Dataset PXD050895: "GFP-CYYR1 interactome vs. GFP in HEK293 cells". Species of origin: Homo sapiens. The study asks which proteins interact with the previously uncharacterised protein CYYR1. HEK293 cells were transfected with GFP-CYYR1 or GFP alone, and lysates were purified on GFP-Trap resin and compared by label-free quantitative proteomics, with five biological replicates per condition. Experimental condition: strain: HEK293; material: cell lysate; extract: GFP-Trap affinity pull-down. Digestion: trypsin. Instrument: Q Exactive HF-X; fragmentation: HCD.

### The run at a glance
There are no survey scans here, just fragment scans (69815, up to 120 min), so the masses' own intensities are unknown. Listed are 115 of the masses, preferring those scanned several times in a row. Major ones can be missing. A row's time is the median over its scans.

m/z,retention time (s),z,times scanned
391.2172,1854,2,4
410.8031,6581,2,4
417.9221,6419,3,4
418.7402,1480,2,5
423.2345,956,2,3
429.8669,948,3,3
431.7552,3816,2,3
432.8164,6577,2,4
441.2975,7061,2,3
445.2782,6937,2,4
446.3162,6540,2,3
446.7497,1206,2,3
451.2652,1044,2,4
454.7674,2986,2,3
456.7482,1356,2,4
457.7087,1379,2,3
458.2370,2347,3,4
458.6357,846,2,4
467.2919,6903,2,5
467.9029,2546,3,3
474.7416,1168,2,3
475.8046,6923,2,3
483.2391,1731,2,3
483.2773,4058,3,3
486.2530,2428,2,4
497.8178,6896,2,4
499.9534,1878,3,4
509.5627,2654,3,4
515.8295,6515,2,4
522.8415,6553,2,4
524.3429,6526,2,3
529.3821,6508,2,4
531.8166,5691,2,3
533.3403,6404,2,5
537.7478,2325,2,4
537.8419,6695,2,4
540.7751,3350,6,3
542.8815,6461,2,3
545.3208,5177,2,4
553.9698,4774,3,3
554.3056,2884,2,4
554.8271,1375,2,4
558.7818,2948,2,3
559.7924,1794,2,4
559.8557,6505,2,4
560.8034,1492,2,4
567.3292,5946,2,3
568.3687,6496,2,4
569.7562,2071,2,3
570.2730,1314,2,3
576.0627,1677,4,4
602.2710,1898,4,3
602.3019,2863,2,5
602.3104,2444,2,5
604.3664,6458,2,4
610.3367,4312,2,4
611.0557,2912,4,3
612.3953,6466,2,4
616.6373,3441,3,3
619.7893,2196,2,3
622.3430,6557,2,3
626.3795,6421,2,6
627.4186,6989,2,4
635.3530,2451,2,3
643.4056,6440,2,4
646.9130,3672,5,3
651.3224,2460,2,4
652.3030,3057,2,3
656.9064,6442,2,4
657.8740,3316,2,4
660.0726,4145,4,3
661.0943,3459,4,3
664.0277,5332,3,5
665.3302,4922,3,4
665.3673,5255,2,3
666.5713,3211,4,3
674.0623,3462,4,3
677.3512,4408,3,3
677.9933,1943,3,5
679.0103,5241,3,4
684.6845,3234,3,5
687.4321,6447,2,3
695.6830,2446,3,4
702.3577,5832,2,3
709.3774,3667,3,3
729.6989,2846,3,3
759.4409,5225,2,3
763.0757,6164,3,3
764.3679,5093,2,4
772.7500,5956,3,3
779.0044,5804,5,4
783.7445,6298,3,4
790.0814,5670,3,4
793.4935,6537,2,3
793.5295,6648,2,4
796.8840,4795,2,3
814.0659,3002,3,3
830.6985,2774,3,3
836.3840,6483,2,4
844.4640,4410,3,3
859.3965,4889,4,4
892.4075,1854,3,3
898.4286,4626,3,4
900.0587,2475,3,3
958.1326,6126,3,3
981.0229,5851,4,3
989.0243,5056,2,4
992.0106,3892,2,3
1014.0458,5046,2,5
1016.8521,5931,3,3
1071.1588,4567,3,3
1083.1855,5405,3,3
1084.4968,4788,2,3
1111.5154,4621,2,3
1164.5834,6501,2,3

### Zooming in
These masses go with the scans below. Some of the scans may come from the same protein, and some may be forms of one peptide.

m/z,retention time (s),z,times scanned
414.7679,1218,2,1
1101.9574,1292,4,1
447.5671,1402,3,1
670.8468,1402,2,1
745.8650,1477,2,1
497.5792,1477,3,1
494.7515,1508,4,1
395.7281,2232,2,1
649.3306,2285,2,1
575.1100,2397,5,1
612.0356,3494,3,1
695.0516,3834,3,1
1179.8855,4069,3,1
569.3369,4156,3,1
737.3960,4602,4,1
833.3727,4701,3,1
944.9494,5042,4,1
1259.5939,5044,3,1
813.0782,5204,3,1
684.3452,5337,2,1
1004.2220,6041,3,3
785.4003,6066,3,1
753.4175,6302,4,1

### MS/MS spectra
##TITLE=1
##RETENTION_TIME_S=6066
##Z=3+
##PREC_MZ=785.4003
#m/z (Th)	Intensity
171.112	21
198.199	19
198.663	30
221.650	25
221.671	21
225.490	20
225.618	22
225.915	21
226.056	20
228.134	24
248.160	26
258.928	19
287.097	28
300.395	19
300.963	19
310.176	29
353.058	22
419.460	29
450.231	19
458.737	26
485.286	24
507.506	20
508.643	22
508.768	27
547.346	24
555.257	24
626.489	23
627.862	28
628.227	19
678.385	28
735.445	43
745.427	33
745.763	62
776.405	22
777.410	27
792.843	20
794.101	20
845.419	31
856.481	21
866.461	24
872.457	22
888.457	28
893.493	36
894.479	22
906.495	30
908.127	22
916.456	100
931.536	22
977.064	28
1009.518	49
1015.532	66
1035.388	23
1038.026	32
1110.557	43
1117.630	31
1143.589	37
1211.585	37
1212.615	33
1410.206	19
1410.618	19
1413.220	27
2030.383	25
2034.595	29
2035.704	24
ID: GGLDRFQAAVQTTCDLMSLVTK (high)
From: Phosphorylase b kinase regulatory subunit alpha, skeletal muscle isoform (PHKA1, P46020)
Annotation: 248.160 = y2, 547.346 = y5, 678.385 = y6, 906.495 = y8, 1009.518 = y9, 1110.557 = y10, 1211.585 = y11, 228.134 = b3, 845.419 = b8, 916.456 = b9, 458.737 = b9^2, 1015.532 = b10, 1143.589 = b11, 450.231 = b9-17^2

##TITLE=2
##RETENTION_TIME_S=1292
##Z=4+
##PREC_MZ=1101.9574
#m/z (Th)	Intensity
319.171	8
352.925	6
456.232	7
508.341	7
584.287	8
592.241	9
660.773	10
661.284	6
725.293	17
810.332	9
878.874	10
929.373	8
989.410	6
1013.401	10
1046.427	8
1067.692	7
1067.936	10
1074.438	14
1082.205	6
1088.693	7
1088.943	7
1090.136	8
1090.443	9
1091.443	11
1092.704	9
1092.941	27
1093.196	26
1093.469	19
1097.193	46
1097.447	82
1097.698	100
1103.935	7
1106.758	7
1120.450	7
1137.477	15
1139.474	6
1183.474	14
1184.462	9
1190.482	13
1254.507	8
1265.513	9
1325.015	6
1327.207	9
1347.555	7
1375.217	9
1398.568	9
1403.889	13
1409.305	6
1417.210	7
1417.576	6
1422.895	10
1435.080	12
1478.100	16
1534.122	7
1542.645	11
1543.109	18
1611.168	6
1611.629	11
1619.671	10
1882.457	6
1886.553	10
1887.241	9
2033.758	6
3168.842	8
ID: none found

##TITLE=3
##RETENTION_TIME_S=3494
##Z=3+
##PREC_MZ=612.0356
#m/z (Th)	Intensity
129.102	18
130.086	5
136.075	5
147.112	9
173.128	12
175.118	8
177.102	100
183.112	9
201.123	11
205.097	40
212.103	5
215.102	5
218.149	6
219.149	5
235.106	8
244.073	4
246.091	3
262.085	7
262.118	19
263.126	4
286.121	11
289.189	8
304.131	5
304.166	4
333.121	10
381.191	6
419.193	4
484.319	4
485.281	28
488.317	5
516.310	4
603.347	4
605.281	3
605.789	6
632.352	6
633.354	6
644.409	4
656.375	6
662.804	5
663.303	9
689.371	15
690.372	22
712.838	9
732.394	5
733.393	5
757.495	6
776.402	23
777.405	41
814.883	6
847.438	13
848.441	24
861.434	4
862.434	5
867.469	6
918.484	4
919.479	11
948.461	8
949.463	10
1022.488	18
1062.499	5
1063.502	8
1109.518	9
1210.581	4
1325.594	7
ID: KGQTQIPNPLLKDILR (fairly high)
From: Transcription termination factor 4, mitochondrial (MTERF4, Q7Z6M4)
Annotation: 175.118 = y1, 516.310 = y4, 644.409 = y5, 757.495 = y6, 484.319 = y8^2, 656.375 = b6, 867.469 = b8
Likely interfering peptide: GFGFVDFNSEEDAKAAK/3 at m/z 611.29, with 147.112 = y1, 205.097 = b2, 218.149 = y2, 262.118 = b3, 289.189 = y3, 488.317 = y5, 603.347 = y6, 732.394 = y7, 861.434 = y8, 948.461 = y9

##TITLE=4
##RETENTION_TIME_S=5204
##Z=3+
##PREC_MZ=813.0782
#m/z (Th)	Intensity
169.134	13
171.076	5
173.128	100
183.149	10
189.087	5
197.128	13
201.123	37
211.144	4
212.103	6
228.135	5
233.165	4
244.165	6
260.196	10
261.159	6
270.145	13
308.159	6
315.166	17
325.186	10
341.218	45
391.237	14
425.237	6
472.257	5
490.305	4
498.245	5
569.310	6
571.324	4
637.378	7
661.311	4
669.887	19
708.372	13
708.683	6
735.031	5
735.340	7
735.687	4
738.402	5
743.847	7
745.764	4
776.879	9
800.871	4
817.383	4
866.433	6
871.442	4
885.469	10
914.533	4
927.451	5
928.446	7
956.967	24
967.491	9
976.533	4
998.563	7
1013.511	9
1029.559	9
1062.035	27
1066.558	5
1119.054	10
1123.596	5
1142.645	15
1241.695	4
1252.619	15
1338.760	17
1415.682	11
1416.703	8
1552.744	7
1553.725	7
ID: SINPLGGFVHYGEVTNDFVMLK (high)
From: Large ribosomal subunit protein uL3 (RPL3, P39023)
Annotation: 260.196 = y2, 391.237 = y3, 490.305 = y4, 637.378 = y5, 866.433 = y7, 967.491 = y8, 1066.558 = y9, 1252.619 = y11, 1415.682 = y12, 1552.744 = y13, 776.879 = y13^2, 928.446 = y16^2, 956.967 = y17^2, 1013.511 = y18^2, 1062.035 = y19^2, 1119.054 = y20^2, 201.123 = b2, 315.166 = b3, 173.128 = a2, 183.149 = int(PL-28), 211.144 = int(PL), 212.103 = int(NP), 228.135 = int(IN), 325.186 = int(INP), 472.257 = int(PLGGF), 571.324 = int(PLGGFV)
Likely interfering peptide: TSVPVLDAELFIPPK/2 at m/z 813.46, with 189.087 = b2, 244.165 = y2, 341.218 = y3, 914.533 = y8, 1029.559 = y9, 1142.645 = y10, 1338.760 = y12

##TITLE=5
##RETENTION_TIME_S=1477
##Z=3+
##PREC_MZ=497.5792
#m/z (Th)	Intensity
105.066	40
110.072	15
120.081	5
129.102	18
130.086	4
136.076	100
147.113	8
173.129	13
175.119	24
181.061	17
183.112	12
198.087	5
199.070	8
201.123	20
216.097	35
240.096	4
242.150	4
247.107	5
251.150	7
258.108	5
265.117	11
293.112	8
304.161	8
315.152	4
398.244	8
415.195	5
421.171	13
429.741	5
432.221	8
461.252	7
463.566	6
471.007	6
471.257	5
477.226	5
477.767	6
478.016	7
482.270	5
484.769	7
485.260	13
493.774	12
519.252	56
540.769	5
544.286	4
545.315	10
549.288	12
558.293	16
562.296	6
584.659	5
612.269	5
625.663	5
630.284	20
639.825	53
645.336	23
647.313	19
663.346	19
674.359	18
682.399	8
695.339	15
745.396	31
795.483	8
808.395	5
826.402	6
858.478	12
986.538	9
ID: EVLHTTYQSQER (fairly high)
From: Nuclear prelamin A recognition factor (NARF, Q9UHQ1)
Annotation: 175.119 = y1, 304.161 = y2, 432.221 = y3, 519.252 = y4, 647.313 = y5, 415.195 = y3-17, 630.284 = y5-17, 315.152 = y5-18^2, 461.252 = b4-18, 562.296 = b5-18, 663.346 = b6-18, 826.402 = b7-18, 201.123 = a2, 110.072 = immonium H, 136.076 = immonium Y

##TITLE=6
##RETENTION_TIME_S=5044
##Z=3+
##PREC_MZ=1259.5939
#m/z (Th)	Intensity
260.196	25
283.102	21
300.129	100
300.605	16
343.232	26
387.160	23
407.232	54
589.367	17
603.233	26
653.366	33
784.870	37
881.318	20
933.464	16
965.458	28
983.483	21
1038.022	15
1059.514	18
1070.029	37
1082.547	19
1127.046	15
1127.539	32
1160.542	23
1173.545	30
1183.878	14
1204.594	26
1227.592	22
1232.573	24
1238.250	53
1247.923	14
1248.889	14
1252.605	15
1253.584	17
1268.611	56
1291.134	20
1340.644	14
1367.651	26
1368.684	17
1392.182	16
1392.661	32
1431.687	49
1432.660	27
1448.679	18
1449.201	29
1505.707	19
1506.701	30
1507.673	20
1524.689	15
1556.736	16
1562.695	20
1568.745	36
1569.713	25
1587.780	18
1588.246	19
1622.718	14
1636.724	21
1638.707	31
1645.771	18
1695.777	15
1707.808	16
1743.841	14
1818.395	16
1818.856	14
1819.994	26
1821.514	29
ID: NNASTDYDLSDKSINPLGGFVHYGEVTNDFVM[Oxidation]LK (fairly high)
From: Large ribosomal subunit protein uL3 (RPL3, P39023)
Annotation: 260.196 = y2, 407.232 = y3, 653.366 = y5, 983.483 = y8, 1082.547 = y9, 1268.611 = y11, 1431.687 = y12, 1568.745 = y13, 784.870 = y13^2, 1070.029 = y19^2, 1127.046 = y20^2, 1392.182 = y25^2, 1587.780 = y28^2, 300.129 = b3, 387.160 = b4, 603.233 = b6, 881.318 = b8, 1524.689 = b14, 1638.707 = b15, 1173.545 = b22^2, 1562.695 = b29^2, 343.232 = y3-64, 589.367 = y5-64, 1038.022 = y19-64^2, 283.102 = b3-17, 1238.250 = parent-64^3, 1253.584 = parent-18^3, 1127.539 = y20^2 iso1

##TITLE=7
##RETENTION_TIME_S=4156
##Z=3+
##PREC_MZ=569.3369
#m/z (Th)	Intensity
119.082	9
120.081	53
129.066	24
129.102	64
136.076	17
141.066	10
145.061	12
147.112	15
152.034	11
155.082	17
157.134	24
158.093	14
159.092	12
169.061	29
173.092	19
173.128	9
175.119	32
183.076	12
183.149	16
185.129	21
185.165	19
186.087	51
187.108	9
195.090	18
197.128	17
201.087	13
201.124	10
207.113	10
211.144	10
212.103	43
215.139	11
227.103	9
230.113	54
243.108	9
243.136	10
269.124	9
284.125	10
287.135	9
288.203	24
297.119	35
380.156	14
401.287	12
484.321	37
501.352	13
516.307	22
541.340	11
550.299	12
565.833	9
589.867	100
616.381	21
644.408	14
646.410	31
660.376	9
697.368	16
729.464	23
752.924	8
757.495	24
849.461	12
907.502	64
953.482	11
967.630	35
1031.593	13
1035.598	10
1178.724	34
Relative to scan 3, the neutral mass is about 128.10 Da lighter. The peaks in common include that scan's y1, y5, y6 and y8^2.
ID: GQTQIPNPLLKDILR (high)
From: Transcription termination factor 4, mitochondrial (MTERF4, Q7Z6M4)
Annotation: 175.119 = y1, 288.203 = y2, 401.287 = y3, 644.408 = y5, 757.495 = y6, 967.630 = y8, 484.321 = y8^2, 541.340 = y9^2, 1178.724 = y10, 589.867 = y10^2, 646.410 = y11^2, 186.087 = b2, 287.135 = b3, 169.061 = b2-17, 269.124 = b3-18, 158.093 = a2

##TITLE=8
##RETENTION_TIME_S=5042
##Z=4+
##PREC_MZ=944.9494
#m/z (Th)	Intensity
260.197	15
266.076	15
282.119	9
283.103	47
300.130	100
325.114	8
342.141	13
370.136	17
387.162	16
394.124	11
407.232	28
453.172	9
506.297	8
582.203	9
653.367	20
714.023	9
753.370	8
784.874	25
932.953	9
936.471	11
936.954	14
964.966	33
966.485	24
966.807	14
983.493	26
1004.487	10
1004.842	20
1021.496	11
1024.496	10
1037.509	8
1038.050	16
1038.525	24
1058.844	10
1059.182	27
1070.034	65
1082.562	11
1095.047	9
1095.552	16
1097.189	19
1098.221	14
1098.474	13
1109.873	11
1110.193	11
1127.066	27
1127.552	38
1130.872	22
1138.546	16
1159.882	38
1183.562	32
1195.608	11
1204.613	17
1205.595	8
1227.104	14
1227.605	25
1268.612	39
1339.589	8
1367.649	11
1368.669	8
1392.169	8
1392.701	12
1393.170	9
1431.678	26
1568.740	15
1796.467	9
The same neutral mass as scan 6, in a different charge state and at about the same time. The peaks in common include that scan's y9, y11, y12, y13, y13^2, y19^2, y20^2 and y25^2.
ID: NNASTDYDLSDKSINPLGGFVHYGEVTNDFVM[Oxidation]LK (high)
From: Large ribosomal subunit protein uL3 (RPL3, P39023)
Annotation: 260.197 = y2, 407.232 = y3, 506.297 = y4, 653.367 = y5, 983.493 = y8, 1082.562 = y9, 1268.612 = y11, 1431.678 = y12, 1568.740 = y13, 784.874 = y13^2, 936.471 = y16^2, 964.966 = y17^2, 1021.496 = y18^2, 1070.034 = y19^2, 1127.066 = y20^2, 1227.104 = y22^2, 1392.169 = y25^2, 1004.487 = y27^3, 1058.844 = y28^3, 1097.189 = y29^3, 1130.872 = y30^3, 1159.882 = y31^3, 1183.562 = y32^3, 300.130 = b3, 387.162 = b4, 1204.613 = y11-64, 1095.047 = y20-64^2, 282.119 = b3-18, 283.103 = b3-17, 370.136 = b4-17, 1339.589 = b25-17^2, 394.124 = int(DYD), 1059.182 = y28^3 iso1, 1095.552 = y20-64^2 iso1, 1227.605 = y22^2 iso1

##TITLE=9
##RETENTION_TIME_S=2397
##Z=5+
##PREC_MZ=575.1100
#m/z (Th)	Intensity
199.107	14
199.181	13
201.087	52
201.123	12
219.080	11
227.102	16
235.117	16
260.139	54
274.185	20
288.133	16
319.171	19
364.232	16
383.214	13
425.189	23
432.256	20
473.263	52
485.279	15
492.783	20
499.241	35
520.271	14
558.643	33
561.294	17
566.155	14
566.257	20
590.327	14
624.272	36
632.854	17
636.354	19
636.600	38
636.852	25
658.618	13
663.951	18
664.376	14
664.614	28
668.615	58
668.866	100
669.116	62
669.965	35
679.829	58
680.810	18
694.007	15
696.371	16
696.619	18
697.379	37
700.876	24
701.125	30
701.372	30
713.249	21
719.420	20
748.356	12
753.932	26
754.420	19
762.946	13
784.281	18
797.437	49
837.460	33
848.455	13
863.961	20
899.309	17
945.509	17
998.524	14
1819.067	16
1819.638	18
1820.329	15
ID: AEENAQRLTGKPGQVLPHPELCTVRK (low)
From: Protein-lysine N-trimethyltransferase SMYD5 (SMYD5, Q6GMV2), if the peptide is right
Annotation: 719.420 = y6, 848.455 = y7, 945.509 = y8, 473.263 = y8^2, 590.327 = y10^2, 837.460 = y15^2, 558.643 = y15^3, 201.087 = b2

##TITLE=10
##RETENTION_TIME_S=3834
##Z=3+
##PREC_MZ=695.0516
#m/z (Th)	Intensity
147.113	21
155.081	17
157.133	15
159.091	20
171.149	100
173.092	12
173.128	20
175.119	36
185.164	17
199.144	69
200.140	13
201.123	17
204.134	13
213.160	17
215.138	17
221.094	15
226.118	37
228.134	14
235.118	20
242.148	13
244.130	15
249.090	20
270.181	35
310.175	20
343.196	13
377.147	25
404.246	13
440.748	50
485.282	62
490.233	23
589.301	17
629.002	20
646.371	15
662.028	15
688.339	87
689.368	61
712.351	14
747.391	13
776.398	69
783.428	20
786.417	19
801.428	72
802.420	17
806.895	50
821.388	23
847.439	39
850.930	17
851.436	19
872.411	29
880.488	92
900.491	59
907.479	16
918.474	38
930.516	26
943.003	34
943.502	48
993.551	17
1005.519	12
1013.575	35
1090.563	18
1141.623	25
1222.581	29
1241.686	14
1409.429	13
ID: VVALESDKTFIPHLESLGK (high)
From: Dimethyladenosine transferase 2, mitochondrial (TFB2M, Q9H5Q4)
Annotation: 147.113 = y1, 204.134 = y2, 404.246 = y4, 646.371 = y6, 783.428 = y7, 880.488 = y8, 440.748 = y8^2, 993.551 = y9, 1241.686 = y11, 786.417 = y14^2, 850.930 = y15^2, 907.479 = y16^2, 943.003 = y17^2, 629.002 = y17^3, 662.028 = y18^3, 199.144 = b2, 270.181 = b3, 943.502 = b9, 1090.563 = b10, 171.149 = a2, 689.368 = parent-17^3, 851.436 = y15^2 iso1

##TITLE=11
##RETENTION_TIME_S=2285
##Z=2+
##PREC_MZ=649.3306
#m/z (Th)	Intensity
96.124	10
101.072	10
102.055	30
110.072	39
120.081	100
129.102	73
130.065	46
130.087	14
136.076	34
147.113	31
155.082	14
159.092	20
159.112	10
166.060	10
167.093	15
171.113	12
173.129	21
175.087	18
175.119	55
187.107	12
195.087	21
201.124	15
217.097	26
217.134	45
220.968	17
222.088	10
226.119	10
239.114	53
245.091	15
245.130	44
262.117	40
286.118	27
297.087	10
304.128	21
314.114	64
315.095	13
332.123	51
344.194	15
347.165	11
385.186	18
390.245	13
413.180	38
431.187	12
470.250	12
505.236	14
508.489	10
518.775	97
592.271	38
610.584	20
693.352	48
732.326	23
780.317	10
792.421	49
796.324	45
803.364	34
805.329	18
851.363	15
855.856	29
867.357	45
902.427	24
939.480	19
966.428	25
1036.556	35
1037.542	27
ID: FNPFVTSDRSK (high)
From: Large ribosomal subunit protein uL24 (RPL26, P61254) (or a close relative)
Annotation: 147.113 = y1, 390.245 = y3, 693.352 = y6, 792.421 = y7, 939.480 = y8, 470.250 = y8^2, 518.775 = y9^2, 262.117 = b2, 129.102 = y1-18, 130.087 = y1-17, 245.091 = b2-17, 344.194 = int(PFV), 120.081 = immonium F

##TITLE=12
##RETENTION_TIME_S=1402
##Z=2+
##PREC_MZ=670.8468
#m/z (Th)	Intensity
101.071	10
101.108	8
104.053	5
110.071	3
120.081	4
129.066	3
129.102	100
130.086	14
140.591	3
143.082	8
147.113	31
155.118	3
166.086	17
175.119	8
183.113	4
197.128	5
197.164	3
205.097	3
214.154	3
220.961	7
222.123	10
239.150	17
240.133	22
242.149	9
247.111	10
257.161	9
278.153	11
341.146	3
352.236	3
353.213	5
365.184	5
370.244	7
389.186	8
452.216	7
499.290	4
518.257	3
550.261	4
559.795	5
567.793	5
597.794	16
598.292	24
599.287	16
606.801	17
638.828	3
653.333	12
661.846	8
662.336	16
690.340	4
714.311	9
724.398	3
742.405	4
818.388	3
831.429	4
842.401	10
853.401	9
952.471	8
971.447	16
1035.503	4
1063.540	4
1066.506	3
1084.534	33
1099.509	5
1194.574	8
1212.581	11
ID: KQLEKDFSSMK (high)
From: Large ribosomal subunit protein uL3 (RPL3, P39023)
Annotation: 147.113 = y1, 278.153 = y2, 365.184 = y3, 452.216 = y4, 599.287 = y5, 714.311 = y6, 842.401 = y7, 971.447 = y8, 1084.534 = y9, 1212.581 = y10, 606.801 = y10^2, 257.161 = b2, 370.244 = b3, 499.290 = b4, 742.405 = b6, 1063.540 = b9, 1194.574 = b10, 597.794 = b10^2, 129.102 = y1-18, 130.086 = y1-17, 598.292 = y10-17^2, 239.150 = b2-18, 240.133 = b2-17, 352.236 = b3-18, 353.213 = b3-17, 724.398 = b6-18, 101.108 = a1, 661.846 = parent-18^2, 662.336 = parent-17^2, 214.154 = int(QL-28), 242.149 = int(QL), 101.071 = immonium Q, 104.053 = immonium M, 120.081 = immonium F

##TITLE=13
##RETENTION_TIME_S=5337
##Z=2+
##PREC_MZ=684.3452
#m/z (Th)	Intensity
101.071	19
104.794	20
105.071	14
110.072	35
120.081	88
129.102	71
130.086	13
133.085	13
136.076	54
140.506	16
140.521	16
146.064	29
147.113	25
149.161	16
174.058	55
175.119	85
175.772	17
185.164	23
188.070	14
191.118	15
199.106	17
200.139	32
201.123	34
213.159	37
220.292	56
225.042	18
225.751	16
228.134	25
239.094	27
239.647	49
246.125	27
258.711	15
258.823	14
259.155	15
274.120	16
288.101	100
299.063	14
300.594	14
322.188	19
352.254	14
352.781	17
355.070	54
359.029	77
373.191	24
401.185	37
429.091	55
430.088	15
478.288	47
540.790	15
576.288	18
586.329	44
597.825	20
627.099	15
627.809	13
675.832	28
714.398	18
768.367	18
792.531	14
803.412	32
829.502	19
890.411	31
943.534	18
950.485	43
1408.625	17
ID: [Acetyl]-MNLFNLDRFR (high)
From: SWI/SNF-related matrix-associated actin-dependent regulator of chromatin subfamily A containing DEAD/H box 1 (SMARCAD1, Q9H4L7)
Annotation: 175.119 = y1, 322.188 = y2, 478.288 = y3, 597.825 = y9^2, 174.058 = b1, 288.101 = b2, 401.185 = b3, 890.411 = b7, 576.288 = y4-17, 803.412 = y6-17, 950.485 = y7-17, 146.064 = a1, 373.191 = a3, 675.832 = parent-17^2, 120.081 = immonium F

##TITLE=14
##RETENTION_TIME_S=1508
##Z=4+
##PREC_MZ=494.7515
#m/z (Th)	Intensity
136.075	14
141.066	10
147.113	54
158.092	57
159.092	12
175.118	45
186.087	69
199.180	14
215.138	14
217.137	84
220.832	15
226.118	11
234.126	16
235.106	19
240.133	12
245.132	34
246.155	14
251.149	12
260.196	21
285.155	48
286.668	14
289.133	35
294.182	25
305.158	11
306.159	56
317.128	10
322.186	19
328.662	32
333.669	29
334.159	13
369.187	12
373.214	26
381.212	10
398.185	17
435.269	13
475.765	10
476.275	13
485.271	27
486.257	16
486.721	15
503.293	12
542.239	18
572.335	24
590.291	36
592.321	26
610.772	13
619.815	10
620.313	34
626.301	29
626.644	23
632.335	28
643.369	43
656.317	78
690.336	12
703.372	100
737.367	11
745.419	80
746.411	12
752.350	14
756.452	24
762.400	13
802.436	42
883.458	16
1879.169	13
ID: VTRHDGASSDGHLAHIFR (high)
From: Nuclear prelamin A recognition factor (NARF, Q9UHQ1)
Annotation: 175.118 = y1, 322.186 = y2, 435.269 = y3, 572.335 = y4, 286.668 = y4^2, 643.369 = y5, 756.452 = y6, 475.765 = y8^2, 620.313 = y11^2, 626.301 = y17^3, 305.158 = b5^2, 333.669 = b6^2, 737.367 = b7, 369.187 = b7^2, 542.239 = b11^2, 610.772 = b12^2, 158.092 = y1-17, 476.275 = b4-18
Likely interfering peptide: NAVLNTEAR/2 at m/z 494.26, with 186.087 = b2, 246.155 = y2, 285.155 = b3, 590.291 = y5, 703.372 = y6, 802.436 = y7

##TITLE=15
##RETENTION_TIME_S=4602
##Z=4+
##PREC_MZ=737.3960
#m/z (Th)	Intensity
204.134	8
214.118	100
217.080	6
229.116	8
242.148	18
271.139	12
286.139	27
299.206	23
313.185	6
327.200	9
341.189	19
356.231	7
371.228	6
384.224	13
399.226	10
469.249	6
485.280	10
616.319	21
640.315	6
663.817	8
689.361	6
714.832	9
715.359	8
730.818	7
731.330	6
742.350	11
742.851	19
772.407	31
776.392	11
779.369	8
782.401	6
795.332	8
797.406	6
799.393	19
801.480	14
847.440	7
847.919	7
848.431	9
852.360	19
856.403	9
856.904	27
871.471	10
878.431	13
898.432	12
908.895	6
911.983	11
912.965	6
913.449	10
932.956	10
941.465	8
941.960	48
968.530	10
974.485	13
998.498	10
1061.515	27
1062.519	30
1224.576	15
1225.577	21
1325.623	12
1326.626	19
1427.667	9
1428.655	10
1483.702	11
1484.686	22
ID: ELELELDRLRAENLQLLTENELHR (low)
From: Protein HEXIM1 (HEXIM1, O94992), if the peptide is right
Annotation: 797.406 = y6, 898.432 = y7, 998.498 = b8, 911.983 = b15^2, 968.530 = b16^2, 779.369 = y6-18, 782.401 = b13-18^2

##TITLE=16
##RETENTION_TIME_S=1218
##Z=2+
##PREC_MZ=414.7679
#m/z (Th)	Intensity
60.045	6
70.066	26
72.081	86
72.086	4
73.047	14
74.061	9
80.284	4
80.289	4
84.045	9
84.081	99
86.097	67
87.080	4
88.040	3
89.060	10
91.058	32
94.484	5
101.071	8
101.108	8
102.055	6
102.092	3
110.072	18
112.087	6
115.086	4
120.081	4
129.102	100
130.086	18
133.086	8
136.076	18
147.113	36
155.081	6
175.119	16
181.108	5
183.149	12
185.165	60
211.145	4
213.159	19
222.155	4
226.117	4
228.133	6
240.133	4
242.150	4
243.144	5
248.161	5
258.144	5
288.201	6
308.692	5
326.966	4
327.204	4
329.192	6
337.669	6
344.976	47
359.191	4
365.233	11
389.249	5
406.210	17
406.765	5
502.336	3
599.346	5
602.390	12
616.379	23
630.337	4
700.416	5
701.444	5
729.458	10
ID: VLNLNKK (high)
From: Nuclear prelamin A recognition factor (NARF, Q9UHQ1)
Annotation: 147.113 = y1, 389.249 = y3, 502.336 = y4, 616.379 = y5, 308.692 = y5^2, 729.458 = y6, 365.233 = y6^2, 213.159 = b2, 327.204 = b3, 129.102 = y1-18, 130.086 = y1-17, 599.346 = y5-17, 185.165 = a2, 72.081 = immonium V, 84.081 = immonium K-17, 86.097 = immonium L/I, 101.108 = immonium K

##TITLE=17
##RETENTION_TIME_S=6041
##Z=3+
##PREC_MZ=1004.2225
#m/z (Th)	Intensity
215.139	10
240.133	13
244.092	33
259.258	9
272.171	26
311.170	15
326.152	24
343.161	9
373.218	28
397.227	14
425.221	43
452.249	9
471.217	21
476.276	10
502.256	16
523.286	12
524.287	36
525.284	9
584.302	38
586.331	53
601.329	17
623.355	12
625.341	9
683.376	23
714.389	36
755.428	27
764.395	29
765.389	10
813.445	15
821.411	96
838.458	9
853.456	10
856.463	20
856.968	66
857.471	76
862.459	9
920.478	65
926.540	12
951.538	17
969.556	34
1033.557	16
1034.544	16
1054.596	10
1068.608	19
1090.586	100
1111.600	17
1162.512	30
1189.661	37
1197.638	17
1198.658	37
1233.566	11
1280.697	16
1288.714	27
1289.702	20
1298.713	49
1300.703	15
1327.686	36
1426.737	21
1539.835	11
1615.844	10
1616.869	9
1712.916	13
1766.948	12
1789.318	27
ID: KEVVEAVTIVETPPMVVVGIVGYVETPR (high)
From: Large ribosomal subunit protein uL3 (RPL3, P39023)
Annotation: 272.171 = y2, 373.218 = y3, 502.256 = y4, 601.329 = y5, 764.395 = y6, 821.411 = y7, 920.478 = y8, 1033.557 = y9, 1090.586 = y10, 1189.661 = y11, 1288.714 = y12, 1712.916 = y16, 856.968 = y16^2, 755.428 = b7, 856.463 = b8, 969.556 = b9, 1068.608 = b10, 1298.713 = b12, 584.302 = y5-17, 586.331 = y11-18^2, 240.133 = b2-18, 838.458 = b8-18, 951.538 = b9-18, 476.276 = b9-18^2, 1280.697 = b12-18, 853.456 = b16-17^2, 215.139 = int(TI), 326.152 = int(PPM), 425.221 = int(PPMV), 524.287 = int(PPMVV), 623.355 = int(PPMVVV), 857.471 = y16^2 iso1

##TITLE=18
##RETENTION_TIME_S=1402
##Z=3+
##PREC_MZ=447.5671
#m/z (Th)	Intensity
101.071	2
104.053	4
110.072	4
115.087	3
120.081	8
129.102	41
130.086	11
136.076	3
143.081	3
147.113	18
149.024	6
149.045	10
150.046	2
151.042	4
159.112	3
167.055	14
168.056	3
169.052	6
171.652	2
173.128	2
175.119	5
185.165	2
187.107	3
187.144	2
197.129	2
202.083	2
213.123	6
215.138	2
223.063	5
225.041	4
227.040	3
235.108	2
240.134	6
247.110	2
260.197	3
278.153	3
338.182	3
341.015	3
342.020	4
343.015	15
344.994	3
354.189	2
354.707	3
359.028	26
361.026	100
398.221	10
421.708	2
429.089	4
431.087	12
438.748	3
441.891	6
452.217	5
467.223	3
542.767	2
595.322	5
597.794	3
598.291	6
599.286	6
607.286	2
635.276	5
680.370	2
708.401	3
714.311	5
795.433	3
The same neutral mass as scan 12, in a different charge state and at about the same time. Shared peaks include scan 12's b10^2, y1, y2, y4, y5 and y6.
ID: KQLEKDFSSMK (high)
From: Large ribosomal subunit protein uL3 (RPL3, P39023)
Annotation: 147.113 = y1, 278.153 = y2, 452.217 = y4, 599.286 = y5, 714.311 = y6, 421.708 = y7^2, 542.767 = y9^2, 597.794 = b10^2, 129.102 = y1-18, 130.086 = y1-17, 598.291 = y10-17^2, 240.134 = b2-17, 120.081 = b2-18^2, 441.891 = parent-17^3, 101.071 = immonium Q, 104.053 = immonium M
Likely interfering peptide: VSLKEYR/2 at m/z 447.76, with 175.119 = y1, 187.107 = b2, 338.182 = y2, 467.223 = y3, 595.322 = y4, 708.401 = y5, 795.433 = y6

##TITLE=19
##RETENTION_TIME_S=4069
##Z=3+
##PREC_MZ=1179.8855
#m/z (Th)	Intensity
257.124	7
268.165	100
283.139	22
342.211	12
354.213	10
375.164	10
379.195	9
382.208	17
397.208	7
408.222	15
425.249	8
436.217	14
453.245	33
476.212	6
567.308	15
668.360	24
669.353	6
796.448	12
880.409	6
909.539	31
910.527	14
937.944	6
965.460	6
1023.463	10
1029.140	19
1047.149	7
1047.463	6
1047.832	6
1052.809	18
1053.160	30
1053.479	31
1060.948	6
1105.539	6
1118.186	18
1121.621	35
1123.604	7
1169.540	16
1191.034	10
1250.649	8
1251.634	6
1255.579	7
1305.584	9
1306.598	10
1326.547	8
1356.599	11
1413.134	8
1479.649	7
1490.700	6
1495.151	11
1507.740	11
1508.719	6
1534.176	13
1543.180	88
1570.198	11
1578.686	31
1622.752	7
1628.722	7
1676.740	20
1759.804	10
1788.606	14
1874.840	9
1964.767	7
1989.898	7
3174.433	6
ID: GQPVAPYNTTQFLMDDHDQEEPDLKTGLYSK (high)
From: Protein HEXIM1 (HEXIM1, O94992)
Annotation: 397.208 = y3, 567.308 = y5, 668.360 = y6, 796.448 = y7, 909.539 = y8, 1121.621 = y10, 1250.649 = y11, 1507.740 = y13, 1622.752 = y14, 1759.804 = y15, 880.409 = y15^2, 1874.840 = y16, 937.944 = y16^2, 1989.898 = y17, 1191.034 = y20^2, 1305.584 = y22^2, 1413.134 = y24^2, 1543.180 = y26^2, 1578.686 = y27^2, 1118.186 = y29^3, 283.139 = b3, 382.208 = b4, 453.245 = b5, 379.195 = y3-18, 1490.700 = y13-17, 1534.176 = y26-18^2, 1570.198 = y27-17^2, 436.217 = b5-17, 354.213 = a4, 425.249 = a5, 268.165 = int(PVA), 375.164 = int(PYN), 476.212 = int(PYNT)

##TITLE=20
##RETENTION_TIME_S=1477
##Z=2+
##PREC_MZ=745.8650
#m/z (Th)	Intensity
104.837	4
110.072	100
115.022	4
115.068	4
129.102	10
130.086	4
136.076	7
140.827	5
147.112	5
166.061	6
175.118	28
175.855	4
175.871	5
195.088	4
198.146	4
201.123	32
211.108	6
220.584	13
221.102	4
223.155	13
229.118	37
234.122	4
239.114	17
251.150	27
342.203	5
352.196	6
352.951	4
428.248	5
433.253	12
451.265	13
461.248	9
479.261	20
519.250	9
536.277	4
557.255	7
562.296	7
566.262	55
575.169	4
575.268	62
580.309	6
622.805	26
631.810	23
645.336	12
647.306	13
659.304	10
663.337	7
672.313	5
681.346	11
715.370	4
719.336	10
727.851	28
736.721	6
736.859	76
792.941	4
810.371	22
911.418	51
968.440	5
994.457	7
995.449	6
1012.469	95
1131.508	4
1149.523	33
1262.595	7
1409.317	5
Same neutral mass as scan 5, in a different charge state and at about the same time. The peaks in common include that scan's y1, y4 and y5.
ID: EVLHTTYQSQER (high)
From: Nuclear prelamin A recognition factor (NARF, Q9UHQ1)
Annotation: 175.118 = y1, 519.250 = y4, 647.306 = y5, 810.371 = y6, 911.418 = y7, 1012.469 = y8, 1149.523 = y9, 575.268 = y9^2, 1262.595 = y10, 631.810 = y10^2, 229.118 = b2, 342.203 = b3, 479.261 = b4, 580.309 = b5, 681.346 = b6, 994.457 = y8-18, 995.449 = y8-17, 1131.508 = y9-18, 566.262 = y9-18^2, 622.805 = y10-18^2, 211.108 = b2-18, 461.248 = b4-18, 562.296 = b5-18, 663.337 = b6-18, 201.123 = a2, 451.265 = a4, 736.859 = parent-18^2, 221.102 = int(HT-18), 223.155 = int(LH-28), 239.114 = int(HT), 251.150 = int(LH), 352.196 = int(LHT), 110.072 = immonium H, 136.076 = immonium Y

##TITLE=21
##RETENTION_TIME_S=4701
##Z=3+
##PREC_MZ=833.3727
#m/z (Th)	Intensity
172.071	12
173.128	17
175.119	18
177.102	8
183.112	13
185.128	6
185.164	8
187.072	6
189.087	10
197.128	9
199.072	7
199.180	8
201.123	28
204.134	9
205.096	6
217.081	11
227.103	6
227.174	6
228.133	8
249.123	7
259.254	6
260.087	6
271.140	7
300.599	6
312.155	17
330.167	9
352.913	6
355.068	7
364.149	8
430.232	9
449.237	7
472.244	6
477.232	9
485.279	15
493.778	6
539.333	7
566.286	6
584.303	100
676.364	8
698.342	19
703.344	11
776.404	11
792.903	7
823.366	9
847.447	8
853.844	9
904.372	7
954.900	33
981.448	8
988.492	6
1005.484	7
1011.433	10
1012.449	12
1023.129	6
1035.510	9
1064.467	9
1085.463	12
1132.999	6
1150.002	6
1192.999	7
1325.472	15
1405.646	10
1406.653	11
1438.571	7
ID: LSEFLTTSCCTHLSFM[Oxidation]D[Dehydrated]PGPEGK (very low); else LSEFLTTSCCTHLS[Dehydrated]FM[Oxidation]DPGPEGK (very low); else LSEFLTTSCCT[Dehydrated]HLSFM[Oxidation]DPGPEGK (very low); else LSEFLTTS[Dehydrated]CCTHLSFM[Oxidation]DPGPEGK (very low)
From: Phosphorylase b kinase regulatory subunit alpha, skeletal muscle isoform (PHKA1, P46020)
Annotation, assuming the first: 204.134 = y2, 430.232 = y4, 584.303 = y6, 853.844 = y16^2, 904.372 = y17^2, 954.900 = y18^2, 1011.433 = y19^2, 1192.999 = y22^2, 201.123 = b2, 330.167 = b3, 477.232 = b4, 1085.463 = b10, 566.286 = y6-18, 183.112 = b2-18, 312.155 = b3-18, 173.128 = a2, 449.237 = a4, 187.072 = int(EG), 189.087 = int(TS), 199.072 = int(SE-18), 217.081 = int(SE), 227.103 = int(PE), 364.149 = int(SEF)

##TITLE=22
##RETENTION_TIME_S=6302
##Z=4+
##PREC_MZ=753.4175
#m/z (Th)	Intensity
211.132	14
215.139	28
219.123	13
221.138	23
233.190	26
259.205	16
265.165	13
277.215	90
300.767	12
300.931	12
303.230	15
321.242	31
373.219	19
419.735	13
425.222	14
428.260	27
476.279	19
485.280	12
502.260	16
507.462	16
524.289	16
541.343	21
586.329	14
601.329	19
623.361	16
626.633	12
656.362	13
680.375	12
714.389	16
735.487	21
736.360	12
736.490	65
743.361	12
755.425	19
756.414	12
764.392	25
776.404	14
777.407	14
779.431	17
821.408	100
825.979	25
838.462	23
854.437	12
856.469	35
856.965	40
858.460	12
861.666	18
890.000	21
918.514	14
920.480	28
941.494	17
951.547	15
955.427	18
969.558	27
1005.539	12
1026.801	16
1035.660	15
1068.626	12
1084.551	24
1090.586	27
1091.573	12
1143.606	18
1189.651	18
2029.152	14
The same neutral mass as scan 17, at another charge, but 4 min later. Shared peaks include that scan's y4, y5, y6, y7, y8, y10, y11 and y16^2.
ID: KEVVEAVTIVETPPMVVVGIVGYVETPR (high)
From: Large ribosomal subunit protein uL3 (RPL3, P39023)
Annotation: 373.219 = y3, 502.260 = y4, 601.329 = y5, 764.392 = y6, 821.408 = y7, 920.480 = y8, 1090.586 = y10, 1189.651 = y11, 856.965 = y16^2, 656.362 = b6, 755.425 = b7, 856.469 = b8, 969.558 = b9, 485.280 = b9^2, 1068.626 = b10, 586.329 = y11-18^2, 838.462 = b8-18, 419.735 = b8-18^2, 951.547 = b9-18, 476.279 = b9-18^2, 425.222 = int(PPMV), 524.289 = int(PPMVV)

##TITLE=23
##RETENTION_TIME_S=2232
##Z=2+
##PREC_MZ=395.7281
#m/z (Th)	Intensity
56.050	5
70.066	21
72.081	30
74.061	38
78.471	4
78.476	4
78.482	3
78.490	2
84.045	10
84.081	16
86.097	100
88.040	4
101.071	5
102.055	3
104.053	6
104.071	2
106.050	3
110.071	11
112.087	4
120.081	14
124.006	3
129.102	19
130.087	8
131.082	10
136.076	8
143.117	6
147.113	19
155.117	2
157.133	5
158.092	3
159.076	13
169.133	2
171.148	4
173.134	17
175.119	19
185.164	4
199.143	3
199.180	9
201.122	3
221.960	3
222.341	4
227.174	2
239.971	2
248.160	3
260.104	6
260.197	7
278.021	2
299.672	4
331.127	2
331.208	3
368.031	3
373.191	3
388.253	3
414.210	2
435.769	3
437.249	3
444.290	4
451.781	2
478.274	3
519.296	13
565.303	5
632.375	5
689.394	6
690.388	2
ID: TGIMQLK (high)
From: Phosphorylase b kinase regulatory subunit alpha, skeletal muscle isoform (PHKA1, P46020)
Annotation: 147.113 = y1, 260.197 = y2, 388.253 = y3, 519.296 = y4, 632.375 = y5, 689.394 = y6, 159.076 = b2, 129.102 = y1-18, 130.087 = y1-17, 74.061 = a1, 131.082 = a2, 260.104 = int(MQ), 373.191 = int(IMQ), 84.045 = immonium Q-17, 84.081 = immonium K-17, 86.097 = immonium L/I, 101.071 = immonium Q, 104.053 = immonium M

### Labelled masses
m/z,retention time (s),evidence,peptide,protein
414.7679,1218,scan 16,VLNLNKK,NARF
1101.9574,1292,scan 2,unknown,-
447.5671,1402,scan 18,KQLEKDFSSMK,RPL3
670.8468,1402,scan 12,KQLEKDFSSMK,RPL3
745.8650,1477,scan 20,EVLHTTYQSQER,NARF
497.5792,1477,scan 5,EVLHTTYQSQER,NARF
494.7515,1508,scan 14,VTRHDGASSDGHLAHIFR,NARF
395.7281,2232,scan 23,TGIMQLK,PHKA1
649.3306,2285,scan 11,FNPFVTSDRSK,RPL26 (or a close relative)
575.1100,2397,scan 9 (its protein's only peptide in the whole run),AEENAQRLTGKPGQVLPHPELCTVRK (uncertain),"SMYD5, if the peptide is right (rests on one peptide)"
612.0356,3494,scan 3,KGQTQIPNPLLKDILR,MTERF4
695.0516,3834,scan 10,VVALESDKTFIPHLESLGK,TFB2M
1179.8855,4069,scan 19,GQPVAPYNTTQFLMDDHDQEEPDLKTGLYSK,HEXIM1
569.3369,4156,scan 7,GQTQIPNPLLKDILR,MTERF4
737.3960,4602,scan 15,ELELELDRLRAENLQLLTENELHR (uncertain),"HEXIM1, if the peptide is right"
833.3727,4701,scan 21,LSEFLTTSCCTHLSFM[Oxidation]D[Dehydrated]PGPEGK (site uncertain),PHKA1
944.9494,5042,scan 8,NNASTDYDLSDKSINPLGGFVHYGEVTNDFVM[Oxidation]LK,RPL3
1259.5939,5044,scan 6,NNASTDYDLSDKSINPLGGFVHYGEVTNDFVM[Oxidation]LK,RPL3
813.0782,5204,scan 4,SINPLGGFVHYGEVTNDFVMLK,RPL3
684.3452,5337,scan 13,[Acetyl]-MNLFNLDRFR,SMARCAD1
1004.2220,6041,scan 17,KEVVEAVTIVETPPMVVVGIVGYVETPR,RPL3
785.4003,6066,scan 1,GGLDRFQAAVQTTCDLMSLVTK,PHKA1
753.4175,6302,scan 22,KEVVEAVTIVETPPMVVVGIVGYVETPR,RPL3

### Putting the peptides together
- Scans 1, 21 and 23: 3 peptides of Phosphorylase b kinase regulatory subunit alpha, skeletal muscle isoform (PHKA1, P46020). These scans cover residues 604-626, 684-705 and 1000-1006 of its 1223 residues.
- Scans 3 and 7: 2 peptides of Transcription termination factor 4, mitochondrial (MTERF4, Q7Z6M4). These scans cover residues 280-295 of its 381 residues.
- Scans 4, 6, 8, 12, 17, 18 and 22: 4 peptides of Large ribosomal subunit protein uL3 (RPL3, P39023). These scans cover residues 70-97, 144-154 and 301-334 of its 403 residues.
- Scans 5, 14, 16 and 20: 3 peptides of Nuclear prelamin A recognition factor (NARF, Q9UHQ1). These scans cover residues 79-85, 287-304 and 436-447 of its 456 residues.